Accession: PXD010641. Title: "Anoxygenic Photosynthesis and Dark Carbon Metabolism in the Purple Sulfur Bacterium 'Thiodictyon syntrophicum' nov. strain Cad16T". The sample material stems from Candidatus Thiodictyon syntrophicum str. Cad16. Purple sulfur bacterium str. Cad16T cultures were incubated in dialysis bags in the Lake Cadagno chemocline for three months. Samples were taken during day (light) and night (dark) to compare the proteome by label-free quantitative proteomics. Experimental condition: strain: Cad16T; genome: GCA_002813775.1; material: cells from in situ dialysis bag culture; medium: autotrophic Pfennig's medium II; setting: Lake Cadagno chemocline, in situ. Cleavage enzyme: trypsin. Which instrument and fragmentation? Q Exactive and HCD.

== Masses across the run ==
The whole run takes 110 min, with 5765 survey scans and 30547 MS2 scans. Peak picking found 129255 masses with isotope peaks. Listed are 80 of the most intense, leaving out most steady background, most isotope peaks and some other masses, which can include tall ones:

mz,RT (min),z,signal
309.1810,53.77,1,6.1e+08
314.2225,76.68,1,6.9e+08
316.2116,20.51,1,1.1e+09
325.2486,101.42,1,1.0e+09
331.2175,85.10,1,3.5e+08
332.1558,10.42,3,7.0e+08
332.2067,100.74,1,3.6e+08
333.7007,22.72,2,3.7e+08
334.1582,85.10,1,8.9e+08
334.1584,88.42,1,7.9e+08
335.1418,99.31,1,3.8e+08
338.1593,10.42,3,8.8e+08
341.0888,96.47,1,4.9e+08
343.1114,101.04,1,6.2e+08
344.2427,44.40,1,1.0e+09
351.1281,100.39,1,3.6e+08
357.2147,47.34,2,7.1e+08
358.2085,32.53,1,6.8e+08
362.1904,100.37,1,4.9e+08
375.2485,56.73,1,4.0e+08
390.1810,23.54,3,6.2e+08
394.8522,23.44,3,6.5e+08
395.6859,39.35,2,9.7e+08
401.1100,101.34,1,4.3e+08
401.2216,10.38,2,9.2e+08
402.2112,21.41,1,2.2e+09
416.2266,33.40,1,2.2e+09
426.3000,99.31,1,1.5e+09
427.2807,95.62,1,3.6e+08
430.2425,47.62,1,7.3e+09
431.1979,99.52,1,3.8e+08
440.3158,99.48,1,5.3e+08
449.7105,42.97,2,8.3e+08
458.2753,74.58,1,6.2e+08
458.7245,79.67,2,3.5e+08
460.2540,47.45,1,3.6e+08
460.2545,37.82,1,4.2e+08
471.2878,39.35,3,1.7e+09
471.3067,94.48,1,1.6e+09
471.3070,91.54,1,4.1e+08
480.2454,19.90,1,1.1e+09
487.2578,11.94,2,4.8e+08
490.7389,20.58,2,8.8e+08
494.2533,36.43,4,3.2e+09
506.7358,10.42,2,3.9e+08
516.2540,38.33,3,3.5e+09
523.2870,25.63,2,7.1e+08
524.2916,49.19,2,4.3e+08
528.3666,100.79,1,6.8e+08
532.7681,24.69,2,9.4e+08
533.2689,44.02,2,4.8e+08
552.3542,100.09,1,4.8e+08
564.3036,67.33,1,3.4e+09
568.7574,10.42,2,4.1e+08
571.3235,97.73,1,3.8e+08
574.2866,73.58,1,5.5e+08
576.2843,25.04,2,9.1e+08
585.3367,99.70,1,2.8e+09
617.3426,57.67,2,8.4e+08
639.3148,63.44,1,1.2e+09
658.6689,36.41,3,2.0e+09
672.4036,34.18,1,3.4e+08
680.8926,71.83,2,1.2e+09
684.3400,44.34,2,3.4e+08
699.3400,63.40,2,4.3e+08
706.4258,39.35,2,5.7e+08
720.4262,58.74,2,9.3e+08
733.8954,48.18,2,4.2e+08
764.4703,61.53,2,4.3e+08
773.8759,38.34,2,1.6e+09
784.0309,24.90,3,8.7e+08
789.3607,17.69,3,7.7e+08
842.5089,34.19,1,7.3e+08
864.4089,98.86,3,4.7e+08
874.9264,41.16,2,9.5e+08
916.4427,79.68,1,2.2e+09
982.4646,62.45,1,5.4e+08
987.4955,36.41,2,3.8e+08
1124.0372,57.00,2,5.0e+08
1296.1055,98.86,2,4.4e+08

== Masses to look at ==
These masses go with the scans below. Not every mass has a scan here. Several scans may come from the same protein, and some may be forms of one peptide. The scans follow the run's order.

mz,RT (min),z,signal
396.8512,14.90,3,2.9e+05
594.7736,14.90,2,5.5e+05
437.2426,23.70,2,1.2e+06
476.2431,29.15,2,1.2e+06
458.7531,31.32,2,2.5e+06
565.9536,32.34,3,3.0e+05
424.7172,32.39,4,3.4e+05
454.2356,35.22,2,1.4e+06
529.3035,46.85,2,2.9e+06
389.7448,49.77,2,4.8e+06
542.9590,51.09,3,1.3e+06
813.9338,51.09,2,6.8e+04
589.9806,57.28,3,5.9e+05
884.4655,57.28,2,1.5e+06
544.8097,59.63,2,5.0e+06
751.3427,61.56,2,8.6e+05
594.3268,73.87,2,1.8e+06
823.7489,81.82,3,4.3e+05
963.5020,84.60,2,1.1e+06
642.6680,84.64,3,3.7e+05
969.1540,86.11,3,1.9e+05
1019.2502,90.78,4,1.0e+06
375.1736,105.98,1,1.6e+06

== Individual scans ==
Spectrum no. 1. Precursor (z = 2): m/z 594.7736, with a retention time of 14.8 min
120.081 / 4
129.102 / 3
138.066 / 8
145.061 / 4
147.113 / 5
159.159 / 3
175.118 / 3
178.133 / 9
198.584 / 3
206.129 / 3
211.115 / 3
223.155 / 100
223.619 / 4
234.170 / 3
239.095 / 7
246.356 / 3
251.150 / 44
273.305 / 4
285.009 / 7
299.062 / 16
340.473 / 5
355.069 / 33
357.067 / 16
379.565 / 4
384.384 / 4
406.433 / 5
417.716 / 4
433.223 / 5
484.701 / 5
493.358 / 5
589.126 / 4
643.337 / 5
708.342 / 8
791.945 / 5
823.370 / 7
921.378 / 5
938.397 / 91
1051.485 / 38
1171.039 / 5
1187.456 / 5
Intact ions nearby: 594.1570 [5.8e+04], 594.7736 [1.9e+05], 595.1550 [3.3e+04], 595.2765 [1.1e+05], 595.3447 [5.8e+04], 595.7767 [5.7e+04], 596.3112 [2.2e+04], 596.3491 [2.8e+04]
Explained peaks: y1 175.12, y7 708.34, y8 823.37, y9 938.40, y10 1051.49, b2 251.15, y4-NH3 433.22, y9-NH3 921.38, a2 223.16, int(SG) 145.06, imm F 120.08
Interpretation: HIDDNSGGAFR, probability 99%
Source protein: Glutamate synthase [NADPH] large chain (THSYN_03205, A0A2K8U3T4, Candidatus Thiodictyon)

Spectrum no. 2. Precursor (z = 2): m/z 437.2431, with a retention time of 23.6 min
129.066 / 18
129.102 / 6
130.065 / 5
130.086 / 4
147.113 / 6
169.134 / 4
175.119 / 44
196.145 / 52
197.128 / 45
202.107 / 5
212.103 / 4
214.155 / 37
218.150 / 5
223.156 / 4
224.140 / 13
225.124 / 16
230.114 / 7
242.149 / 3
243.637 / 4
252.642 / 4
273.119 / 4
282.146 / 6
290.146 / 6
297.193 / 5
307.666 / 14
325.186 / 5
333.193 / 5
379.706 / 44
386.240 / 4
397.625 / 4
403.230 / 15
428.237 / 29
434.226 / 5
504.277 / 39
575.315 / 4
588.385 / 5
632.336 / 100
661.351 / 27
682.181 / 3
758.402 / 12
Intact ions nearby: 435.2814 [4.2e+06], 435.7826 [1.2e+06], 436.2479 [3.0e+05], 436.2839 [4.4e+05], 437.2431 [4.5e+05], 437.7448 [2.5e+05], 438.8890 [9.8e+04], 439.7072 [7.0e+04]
Explained peaks: y1 175.12, y2 290.15, y3 403.23, y4 504.28, y4^2+ 252.64, y5 575.32, y6 632.34, b2 242.15, y2-NH3 273.12, y4-H2O^2+ 243.64, y6-H2O^2+ 307.67, b2-H2O 224.14, b2-NH3 225.12, b3-NH3 282.15, a2 214.16, precursor-H2O^2+ 428.24, int(GA) 129.07, int(GAT-H2O) 212.10, int(GAT) 230.11
Interpretation: QIGATLDR, probability 99%
Source protein: Glutamate synthase [NADPH] large chain (THSYN_03205, A0A2K8U3T4, Candidatus Thiodictyon)

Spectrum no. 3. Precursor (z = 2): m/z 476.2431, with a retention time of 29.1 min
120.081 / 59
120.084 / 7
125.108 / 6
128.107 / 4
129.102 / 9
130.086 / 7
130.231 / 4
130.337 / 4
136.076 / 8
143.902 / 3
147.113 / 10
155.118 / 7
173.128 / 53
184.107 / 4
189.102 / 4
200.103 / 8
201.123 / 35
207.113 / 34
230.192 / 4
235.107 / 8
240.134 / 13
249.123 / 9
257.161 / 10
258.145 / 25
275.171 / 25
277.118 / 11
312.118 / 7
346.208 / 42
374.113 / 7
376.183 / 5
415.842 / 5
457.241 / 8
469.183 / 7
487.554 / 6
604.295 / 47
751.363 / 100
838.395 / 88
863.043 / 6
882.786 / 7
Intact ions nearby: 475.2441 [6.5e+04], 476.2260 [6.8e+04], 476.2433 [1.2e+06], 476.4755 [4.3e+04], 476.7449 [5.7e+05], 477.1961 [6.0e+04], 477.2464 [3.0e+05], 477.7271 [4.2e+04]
Explained peaks: y1 147.11, y2 275.17, y3 346.21, y5 604.30, y6 751.36, y6^2+ 376.18, y7 838.40, b2 201.12, y1-H2O 129.10, y1-NH3 130.09, y2-H2O 257.16, y2-NH3 258.15, y4-H2O 457.24, a2 173.13, int(AQ) 200.10, int(SF-CO) 207.11, int(SF) 235.11, int(FE-CO) 249.12, int(FE) 277.12, imm F 120.08
Interpretation: LSFEEAQK, probability 99%
Source protein: Glutamate synthase [NADPH] large chain (THSYN_03205, A0A2K8U3T4, Candidatus Thiodictyon)

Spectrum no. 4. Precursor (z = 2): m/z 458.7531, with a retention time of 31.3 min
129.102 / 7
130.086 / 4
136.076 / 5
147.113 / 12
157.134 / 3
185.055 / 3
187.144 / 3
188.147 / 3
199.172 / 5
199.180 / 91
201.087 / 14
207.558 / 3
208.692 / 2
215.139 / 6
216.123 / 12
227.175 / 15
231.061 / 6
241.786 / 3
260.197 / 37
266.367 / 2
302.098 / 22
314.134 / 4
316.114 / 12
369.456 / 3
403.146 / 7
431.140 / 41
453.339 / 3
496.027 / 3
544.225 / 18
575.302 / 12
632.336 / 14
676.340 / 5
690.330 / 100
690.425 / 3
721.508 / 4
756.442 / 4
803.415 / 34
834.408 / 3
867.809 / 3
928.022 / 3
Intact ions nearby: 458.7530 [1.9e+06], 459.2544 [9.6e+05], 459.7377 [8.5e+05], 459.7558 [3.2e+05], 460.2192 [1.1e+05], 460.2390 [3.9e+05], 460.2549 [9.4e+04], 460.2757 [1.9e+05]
Explained peaks: y1 147.11, y2 260.20, y5 575.30, y6 690.33, y7 803.42, b2 227.18, y1-H2O 129.10, y1-NH3 130.09, a2 199.18, int(AE) 201.09, int(DD) 231.06, int(DDA) 302.10, int(DAE) 316.11, int(DDAE) 431.14
Interpretation: IIDDAEIK, probability 99%
Source protein: Glutamate synthase [NADPH] large chain (THSYN_03205, A0A2K8U3T4, Candidatus Thiodictyon)

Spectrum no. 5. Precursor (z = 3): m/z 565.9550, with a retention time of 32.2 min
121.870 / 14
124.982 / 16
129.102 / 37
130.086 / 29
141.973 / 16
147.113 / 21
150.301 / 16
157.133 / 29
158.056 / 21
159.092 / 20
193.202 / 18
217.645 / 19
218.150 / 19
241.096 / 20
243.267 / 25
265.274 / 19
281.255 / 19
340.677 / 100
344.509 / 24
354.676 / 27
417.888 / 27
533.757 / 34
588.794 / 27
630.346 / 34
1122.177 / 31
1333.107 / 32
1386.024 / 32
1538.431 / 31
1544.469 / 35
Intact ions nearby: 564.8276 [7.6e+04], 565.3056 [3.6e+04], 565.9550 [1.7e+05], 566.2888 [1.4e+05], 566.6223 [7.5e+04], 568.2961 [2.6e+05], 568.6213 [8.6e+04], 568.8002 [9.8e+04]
Explained peaks: y1 147.11, y2 218.15, y6 630.35, b6^2+ 354.68, b9^2+ 533.76, y1-H2O 129.10, y1-NH3 130.09, imm W 159.09
Interpretation: LRGEDHAWTPDSIAK, probability 90%
Source protein: Glutamate synthase [NADPH] large chain (THSYN_03205, A0A2K8U3T4, Candidatus Thiodictyon)

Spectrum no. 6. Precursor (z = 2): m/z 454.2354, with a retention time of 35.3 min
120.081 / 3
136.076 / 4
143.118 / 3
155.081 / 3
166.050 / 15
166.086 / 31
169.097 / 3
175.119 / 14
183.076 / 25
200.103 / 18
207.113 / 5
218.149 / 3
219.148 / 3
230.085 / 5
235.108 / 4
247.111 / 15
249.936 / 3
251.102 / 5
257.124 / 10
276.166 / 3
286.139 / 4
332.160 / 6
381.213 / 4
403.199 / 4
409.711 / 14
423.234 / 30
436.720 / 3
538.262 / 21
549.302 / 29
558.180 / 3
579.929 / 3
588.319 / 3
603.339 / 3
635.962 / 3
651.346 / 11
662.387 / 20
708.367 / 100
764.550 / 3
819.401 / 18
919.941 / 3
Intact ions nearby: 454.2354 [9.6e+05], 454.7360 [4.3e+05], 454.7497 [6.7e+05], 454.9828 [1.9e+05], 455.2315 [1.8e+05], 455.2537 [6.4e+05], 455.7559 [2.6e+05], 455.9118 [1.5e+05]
Explained peaks: y1 175.12, y2 276.17, y3 423.23, y4 538.26, y5 651.35, y6 708.37, b2 200.10, b3 257.12, y7-NH3 819.40, y7-H2O^2+ 409.71, b2-NH3 183.08, int(GLD) 286.14, imm F 120.08
Interpretation: AQGLDFTR, probability 99%
Source protein: Glutamate synthase [NADPH] large chain (THSYN_03205, A0A2K8U3T4, Candidatus Thiodictyon)

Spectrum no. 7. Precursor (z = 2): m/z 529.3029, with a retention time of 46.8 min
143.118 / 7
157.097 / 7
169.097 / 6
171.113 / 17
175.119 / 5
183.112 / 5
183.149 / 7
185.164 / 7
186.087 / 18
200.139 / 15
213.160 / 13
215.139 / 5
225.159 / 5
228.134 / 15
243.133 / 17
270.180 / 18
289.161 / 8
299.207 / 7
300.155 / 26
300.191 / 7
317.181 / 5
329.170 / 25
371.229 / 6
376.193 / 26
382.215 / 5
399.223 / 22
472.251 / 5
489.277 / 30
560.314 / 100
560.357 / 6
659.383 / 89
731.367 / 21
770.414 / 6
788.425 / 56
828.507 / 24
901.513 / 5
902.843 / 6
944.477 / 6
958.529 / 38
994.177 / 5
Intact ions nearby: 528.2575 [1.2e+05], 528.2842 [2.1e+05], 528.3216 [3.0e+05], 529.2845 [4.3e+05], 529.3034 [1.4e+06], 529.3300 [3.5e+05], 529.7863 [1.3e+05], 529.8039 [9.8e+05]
Explained peaks: y1 175.12, y2 289.16, y3 376.19, y4 489.28, y5 560.31, y6 659.38, y7 788.43, y8 901.51, y9 958.53, b2 157.10, b3 270.18, b4 399.22, y4-NH3 472.25, y7-H2O 770.41, a4 371.23, int(GL-CO) 143.12, int(GL) 171.11, int(LE-CO) 215.14, int(LE) 243.13, int(GLE) 300.16
Interpretation: VGLEVAISNR, probability 99%
Source protein: Glutamate synthase [NADPH] large chain (THSYN_03205, A0A2K8U3T4, Candidatus Thiodictyon)

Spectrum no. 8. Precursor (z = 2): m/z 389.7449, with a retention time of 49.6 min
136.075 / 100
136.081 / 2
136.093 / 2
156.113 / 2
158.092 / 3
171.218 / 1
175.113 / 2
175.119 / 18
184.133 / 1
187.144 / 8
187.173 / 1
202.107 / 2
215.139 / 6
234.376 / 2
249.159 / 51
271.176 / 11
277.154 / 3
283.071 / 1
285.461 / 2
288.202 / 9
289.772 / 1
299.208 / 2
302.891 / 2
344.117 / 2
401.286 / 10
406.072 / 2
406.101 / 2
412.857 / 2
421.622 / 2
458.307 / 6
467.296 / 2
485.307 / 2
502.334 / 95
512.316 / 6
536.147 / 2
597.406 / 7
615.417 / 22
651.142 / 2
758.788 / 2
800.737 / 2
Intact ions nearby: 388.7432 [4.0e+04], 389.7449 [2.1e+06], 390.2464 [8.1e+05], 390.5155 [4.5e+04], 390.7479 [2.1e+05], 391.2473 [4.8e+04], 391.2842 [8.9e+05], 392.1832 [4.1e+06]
Explained peaks: nothing assigned
Interpretation: no reliable match

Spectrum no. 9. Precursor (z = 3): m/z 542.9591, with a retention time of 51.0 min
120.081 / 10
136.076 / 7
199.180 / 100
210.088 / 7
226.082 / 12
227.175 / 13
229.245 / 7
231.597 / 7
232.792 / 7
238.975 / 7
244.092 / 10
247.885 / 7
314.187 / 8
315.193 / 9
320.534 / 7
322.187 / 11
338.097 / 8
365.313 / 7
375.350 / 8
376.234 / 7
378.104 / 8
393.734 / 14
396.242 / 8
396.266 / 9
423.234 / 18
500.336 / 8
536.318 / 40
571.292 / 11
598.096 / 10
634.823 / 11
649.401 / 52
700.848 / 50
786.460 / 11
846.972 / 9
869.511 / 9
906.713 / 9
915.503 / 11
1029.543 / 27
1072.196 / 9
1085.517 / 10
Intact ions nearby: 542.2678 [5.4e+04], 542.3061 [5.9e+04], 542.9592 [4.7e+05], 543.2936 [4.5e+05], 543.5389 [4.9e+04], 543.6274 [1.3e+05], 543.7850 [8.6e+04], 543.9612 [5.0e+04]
Explained peaks: y2 322.19, y3 423.23, y4 536.32, y5 649.40, y6 786.46, y6^2+ 393.73, y7 915.50, y8 1029.54, y11^2+ 700.85, b2 227.18, y10-H2O^2+ 634.82, a2 199.18, int(NE-H2O) 226.08, int(NE) 244.09, imm F 120.08
Interpretation: LINEQNEHLLTFR, probability 99%
Source protein: Glutamate synthase [NADPH] large chain (THSYN_03205, A0A2K8U3T4, Candidatus Thiodictyon)

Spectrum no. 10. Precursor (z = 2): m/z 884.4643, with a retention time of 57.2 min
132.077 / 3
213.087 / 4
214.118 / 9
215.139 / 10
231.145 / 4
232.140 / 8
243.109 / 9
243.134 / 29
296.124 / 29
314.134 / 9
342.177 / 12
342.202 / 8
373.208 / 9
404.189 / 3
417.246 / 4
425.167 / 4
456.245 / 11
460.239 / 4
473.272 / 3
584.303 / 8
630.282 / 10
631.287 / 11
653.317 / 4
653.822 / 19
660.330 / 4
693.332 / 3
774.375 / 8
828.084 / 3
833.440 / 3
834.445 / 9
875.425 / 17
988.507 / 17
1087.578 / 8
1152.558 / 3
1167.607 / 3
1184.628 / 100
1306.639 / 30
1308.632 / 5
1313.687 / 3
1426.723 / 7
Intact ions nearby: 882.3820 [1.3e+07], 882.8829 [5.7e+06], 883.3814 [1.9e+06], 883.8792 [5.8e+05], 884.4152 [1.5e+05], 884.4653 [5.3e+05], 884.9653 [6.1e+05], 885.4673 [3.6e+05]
Explained peaks: y3 417.25, y5 660.33, y6 774.38, y7 875.43, y8 988.51, y9 1087.58, y10 1184.63, y12 1426.72, b2 243.13, b3 342.20, b4 456.25, b5 584.30, y10-NH3 1167.61, a2 215.14, int(VN) 214.12, int(NQ) 243.11, int(VNQ) 342.18
Interpretation: LEVNQPVLTNQDLER, probability 99%
Source protein: Glutamate synthase [NADPH] large chain (THSYN_03205, A0A2K8U3T4, Candidatus Thiodictyon)

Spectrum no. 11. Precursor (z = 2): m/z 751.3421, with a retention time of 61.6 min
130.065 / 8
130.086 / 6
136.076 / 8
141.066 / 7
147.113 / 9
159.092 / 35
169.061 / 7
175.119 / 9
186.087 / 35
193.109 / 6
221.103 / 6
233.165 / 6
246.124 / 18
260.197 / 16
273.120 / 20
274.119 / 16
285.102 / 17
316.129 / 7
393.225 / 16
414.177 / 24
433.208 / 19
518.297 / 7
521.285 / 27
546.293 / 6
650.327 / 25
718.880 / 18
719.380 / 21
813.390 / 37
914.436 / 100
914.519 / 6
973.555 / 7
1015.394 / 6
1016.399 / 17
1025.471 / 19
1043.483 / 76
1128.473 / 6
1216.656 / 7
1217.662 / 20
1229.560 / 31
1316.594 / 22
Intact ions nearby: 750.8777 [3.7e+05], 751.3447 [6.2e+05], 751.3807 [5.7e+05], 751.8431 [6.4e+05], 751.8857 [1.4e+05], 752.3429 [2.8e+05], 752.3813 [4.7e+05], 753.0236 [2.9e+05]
Explained peaks: y1 175.12, y3 393.23, y4 521.29, y5 650.33, y6 813.39, y7 914.44, y8 1043.48, y9 1229.56, y10 1316.59, b2 186.09, b3 273.12, y8-H2O 1025.47, b2-NH3 169.06, int(SW-CO) 246.12, int(SW) 274.12, int(WE) 316.13, imm Y 136.08, imm W 159.09
Interpretation: ANSWETYEQFAR, probability 99%
Source protein: Glutamate synthase [NADPH] large chain (THSYN_03205, A0A2K8U3T4, Candidatus Thiodictyon)
Probably mixed in: HM[Oxidation]GWTEAADLIIK, 2+, precursor 750.88. Ions: y1 147.11, y2 260.20, b2 285.10, y9 973.56, b9 1015.39, b10 1128.47, y11 1216.66

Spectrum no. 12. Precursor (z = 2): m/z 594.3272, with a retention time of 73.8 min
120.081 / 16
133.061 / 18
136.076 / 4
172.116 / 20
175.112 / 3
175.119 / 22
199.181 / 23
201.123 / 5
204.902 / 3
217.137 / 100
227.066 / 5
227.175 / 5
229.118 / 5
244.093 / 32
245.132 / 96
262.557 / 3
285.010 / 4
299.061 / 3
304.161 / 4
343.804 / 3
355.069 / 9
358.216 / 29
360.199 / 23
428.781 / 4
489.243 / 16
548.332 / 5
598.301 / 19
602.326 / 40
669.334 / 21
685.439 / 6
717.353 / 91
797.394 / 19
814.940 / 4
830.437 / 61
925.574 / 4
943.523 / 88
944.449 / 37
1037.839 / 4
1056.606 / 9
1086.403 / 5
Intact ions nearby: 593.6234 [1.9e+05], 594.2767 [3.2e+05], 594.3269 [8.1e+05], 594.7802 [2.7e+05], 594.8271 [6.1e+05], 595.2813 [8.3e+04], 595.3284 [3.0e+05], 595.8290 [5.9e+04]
Explained peaks: y1 175.12, y3 360.20, y4 489.24, y5 602.33, y6 717.35, y7 830.44, y8 943.52, y9 1056.61, b2 245.13, b3 358.22, a2 217.14, int(LL-CO) 199.18, int(ID-CO) 201.12, int(LL) 227.18, int(ID) 229.12
Interpretation: MLLIDLEQGR, probability 99%
Source protein: Glutamate synthase [NADPH] large chain (THSYN_03205, A0A2K8U3T4, Candidatus Thiodictyon)

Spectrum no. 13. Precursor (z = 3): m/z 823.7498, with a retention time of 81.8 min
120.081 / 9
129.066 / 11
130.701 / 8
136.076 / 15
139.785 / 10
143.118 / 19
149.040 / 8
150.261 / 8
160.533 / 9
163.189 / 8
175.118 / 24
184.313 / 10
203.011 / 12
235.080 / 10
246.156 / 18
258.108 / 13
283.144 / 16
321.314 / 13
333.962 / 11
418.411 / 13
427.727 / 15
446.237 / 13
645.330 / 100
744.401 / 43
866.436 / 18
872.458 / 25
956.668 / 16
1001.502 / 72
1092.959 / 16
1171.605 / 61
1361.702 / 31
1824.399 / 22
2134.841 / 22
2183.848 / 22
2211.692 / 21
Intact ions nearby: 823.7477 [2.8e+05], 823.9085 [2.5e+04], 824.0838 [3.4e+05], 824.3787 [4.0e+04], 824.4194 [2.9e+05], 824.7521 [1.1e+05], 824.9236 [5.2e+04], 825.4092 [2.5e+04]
Explained peaks: y1 175.12, y2 246.16, y4 446.24, y6 645.33, y7 744.40, y8 872.46, y9 1001.50, y11 1171.61, y8-H2O^2+ 427.73, a2 283.14, int(EQ) 258.11, imm F 120.08, imm Y 136.08
Interpretation: YFTGTQTTVEGIGLEQVAQEAAR, probability 90%
Source protein: Glutamate synthase [NADPH] large chain (THSYN_03205, A0A2K8U3T4, Candidatus Thiodictyon)

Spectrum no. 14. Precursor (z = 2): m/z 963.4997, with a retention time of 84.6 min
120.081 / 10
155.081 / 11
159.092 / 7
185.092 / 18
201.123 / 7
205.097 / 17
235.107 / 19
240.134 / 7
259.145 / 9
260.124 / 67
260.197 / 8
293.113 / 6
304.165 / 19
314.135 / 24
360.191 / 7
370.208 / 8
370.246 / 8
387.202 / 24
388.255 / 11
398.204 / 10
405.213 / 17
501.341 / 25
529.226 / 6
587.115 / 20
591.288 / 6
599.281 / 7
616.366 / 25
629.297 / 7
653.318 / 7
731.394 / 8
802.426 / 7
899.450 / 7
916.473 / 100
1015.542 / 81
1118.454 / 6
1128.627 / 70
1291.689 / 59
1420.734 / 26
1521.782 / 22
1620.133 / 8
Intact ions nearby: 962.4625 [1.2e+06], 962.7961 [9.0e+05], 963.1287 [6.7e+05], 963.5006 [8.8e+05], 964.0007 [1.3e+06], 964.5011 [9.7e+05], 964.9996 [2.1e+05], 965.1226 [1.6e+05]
Explained peaks: y2 260.20, y3 388.26, y4 501.34, y5 616.37, y6 731.39, y7 802.43, y8 916.47, y9 1015.54, y10 1128.63, y11 1291.69, y12 1420.73, y13 1521.78, b2 205.10, b3 304.17, b4 405.21, y3-H2O 370.25, y8-NH3 899.45, b4-H2O 387.20, int(VT) 201.12, int(EY) 293.11, imm F 120.08
Interpretation: FGVTTEYLVNADDLQIK, probability 99%
Source protein: Glutamate synthase [NADPH] large chain (THSYN_03205, A0A2K8U3T4, Candidatus Thiodictyon)

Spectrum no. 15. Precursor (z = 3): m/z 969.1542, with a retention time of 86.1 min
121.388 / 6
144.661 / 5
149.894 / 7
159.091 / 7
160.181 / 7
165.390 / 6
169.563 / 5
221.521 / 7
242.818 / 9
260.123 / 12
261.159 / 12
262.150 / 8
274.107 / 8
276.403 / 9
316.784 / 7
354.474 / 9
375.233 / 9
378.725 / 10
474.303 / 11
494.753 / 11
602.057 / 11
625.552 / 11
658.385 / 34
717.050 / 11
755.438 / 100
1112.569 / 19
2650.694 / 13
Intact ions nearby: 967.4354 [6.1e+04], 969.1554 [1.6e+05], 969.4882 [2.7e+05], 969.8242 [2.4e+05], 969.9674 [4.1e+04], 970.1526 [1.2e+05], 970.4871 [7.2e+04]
Explained peaks: y2 262.15, y3 375.23, y4 474.30, y6 658.39, y7 755.44, y11 1112.57, b2 261.16
Interpretation: FLLTPM[Oxidation]VVTGQEAVGSM[Oxidation]GADNPPSVLSR, probability 90%
Source protein: Glutamate synthase [NADPH] large chain (THSYN_03205, A0A2K8U3T4, Candidatus Thiodictyon)

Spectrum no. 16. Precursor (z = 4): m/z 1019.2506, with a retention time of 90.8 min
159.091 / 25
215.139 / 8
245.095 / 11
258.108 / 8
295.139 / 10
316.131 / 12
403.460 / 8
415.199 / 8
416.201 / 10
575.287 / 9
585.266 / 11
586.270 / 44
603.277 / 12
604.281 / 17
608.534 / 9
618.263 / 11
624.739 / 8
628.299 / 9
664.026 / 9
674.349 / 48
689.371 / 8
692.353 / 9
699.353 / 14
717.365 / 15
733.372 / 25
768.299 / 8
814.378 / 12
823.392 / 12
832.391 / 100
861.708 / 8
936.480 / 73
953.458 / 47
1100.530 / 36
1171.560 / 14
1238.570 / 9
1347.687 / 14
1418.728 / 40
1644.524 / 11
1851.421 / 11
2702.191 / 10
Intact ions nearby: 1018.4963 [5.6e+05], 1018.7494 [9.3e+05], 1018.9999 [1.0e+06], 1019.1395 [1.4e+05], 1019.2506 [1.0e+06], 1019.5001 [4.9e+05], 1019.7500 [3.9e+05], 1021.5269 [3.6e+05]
Explained peaks: y6 733.37, y8 953.46, y9 1100.53, y10 1171.56, b7 823.39, b8 936.48, b12 1347.69, b12^2+ 674.35, b13 1418.73, int(TL) 215.14, int(PM[Oxidation]) 245.10, int(QE) 258.11, int(APM[Oxidation]) 316.13, int(VAPM[Oxidation]) 415.20
Interpretation: TQIHLDDLPTNVAPM[Oxidation]APDADTLLNAQQAFGYTQEDIK at M+3, probability 55%
Source protein: Glutamate synthase [NADPH] large chain (THSYN_03205, A0A2K8U3T4, Candidatus Thiodictyon), if the peptide is right

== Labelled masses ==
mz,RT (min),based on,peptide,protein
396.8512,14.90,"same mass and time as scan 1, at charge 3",HIDDNSGGAFR,Glutamate synthase [NADPH] large chain (A0A2K8U3T4)
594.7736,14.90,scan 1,HIDDNSGGAFR,Glutamate synthase [NADPH] large chain (A0A2K8U3T4)
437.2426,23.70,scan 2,QIGATLDR,Glutamate synthase [NADPH] large chain (A0A2K8U3T4)
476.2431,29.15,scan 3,LSFEEAQK,Glutamate synthase [NADPH] large chain (A0A2K8U3T4)
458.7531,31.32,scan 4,IIDDAEIK,Glutamate synthase [NADPH] large chain (A0A2K8U3T4)
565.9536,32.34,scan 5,LRGEDHAWTPDSIAK,Glutamate synthase [NADPH] large chain (A0A2K8U3T4)
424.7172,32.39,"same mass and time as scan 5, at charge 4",LRGEDHAWTPDSIAK,Glutamate synthase [NADPH] large chain (A0A2K8U3T4)
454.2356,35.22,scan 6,AQGLDFTR,Glutamate synthase [NADPH] large chain (A0A2K8U3T4)
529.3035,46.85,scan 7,VGLEVAISNR,Glutamate synthase [NADPH] large chain (A0A2K8U3T4)
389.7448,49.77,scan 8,unknown,-
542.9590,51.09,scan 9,LINEQNEHLLTFR,Glutamate synthase [NADPH] large chain (A0A2K8U3T4)
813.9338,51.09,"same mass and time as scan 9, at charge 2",LINEQNEHLLTFR,Glutamate synthase [NADPH] large chain (A0A2K8U3T4)
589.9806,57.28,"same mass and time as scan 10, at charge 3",LEVNQPVLTNQDLER,Glutamate synthase [NADPH] large chain (A0A2K8U3T4)
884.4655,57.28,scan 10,LEVNQPVLTNQDLER,Glutamate synthase [NADPH] large chain (A0A2K8U3T4)
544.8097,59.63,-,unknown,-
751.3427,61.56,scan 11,ANSWETYEQFAR,Glutamate synthase [NADPH] large chain (A0A2K8U3T4)
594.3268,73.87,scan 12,MLLIDLEQGR,Glutamate synthase [NADPH] large chain (A0A2K8U3T4)
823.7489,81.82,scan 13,YFTGTQTTVEGIGLEQVAQEAAR,Glutamate synthase [NADPH] large chain (A0A2K8U3T4)
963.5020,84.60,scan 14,FGVTTEYLVNADDLQIK,Glutamate synthase [NADPH] large chain (A0A2K8U3T4)
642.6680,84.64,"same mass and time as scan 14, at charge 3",FGVTTEYLVNADDLQIK,Glutamate synthase [NADPH] large chain (A0A2K8U3T4)
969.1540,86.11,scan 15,FLLTPM[Oxidation]VVTGQEAVGSM[Oxidation]GADNPPSVLSR,Glutamate synthase [NADPH] large chain (A0A2K8U3T4)
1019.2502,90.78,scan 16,TQIHLDDLPTNVAPM[Oxidation]APDADTLLNAQQAFGYTQEDIK at M+3 (uncertain),"Glutamate synthase [NADPH] large chain (A0A2K8U3T4), if the peptide is right"
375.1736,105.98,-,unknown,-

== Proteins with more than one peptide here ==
- Scans 1, 2, 3, 4, 5, 6, 7, 9, 10, 11, 12, 13, 14 and 15: 14 peptides of Glutamate synthase [NADPH] large chain (THSYN_03205, A0A2K8U3T4, Candidatus Thiodictyon). These scans cover residues 361-368, 411-428, 481-508, 562-576, 579-589, 710-717, 761-783, 809-823, 830-854, 945-961, 1209-1216 and 1223-1232 of its 1555 residues. Scan 16 may belong here too.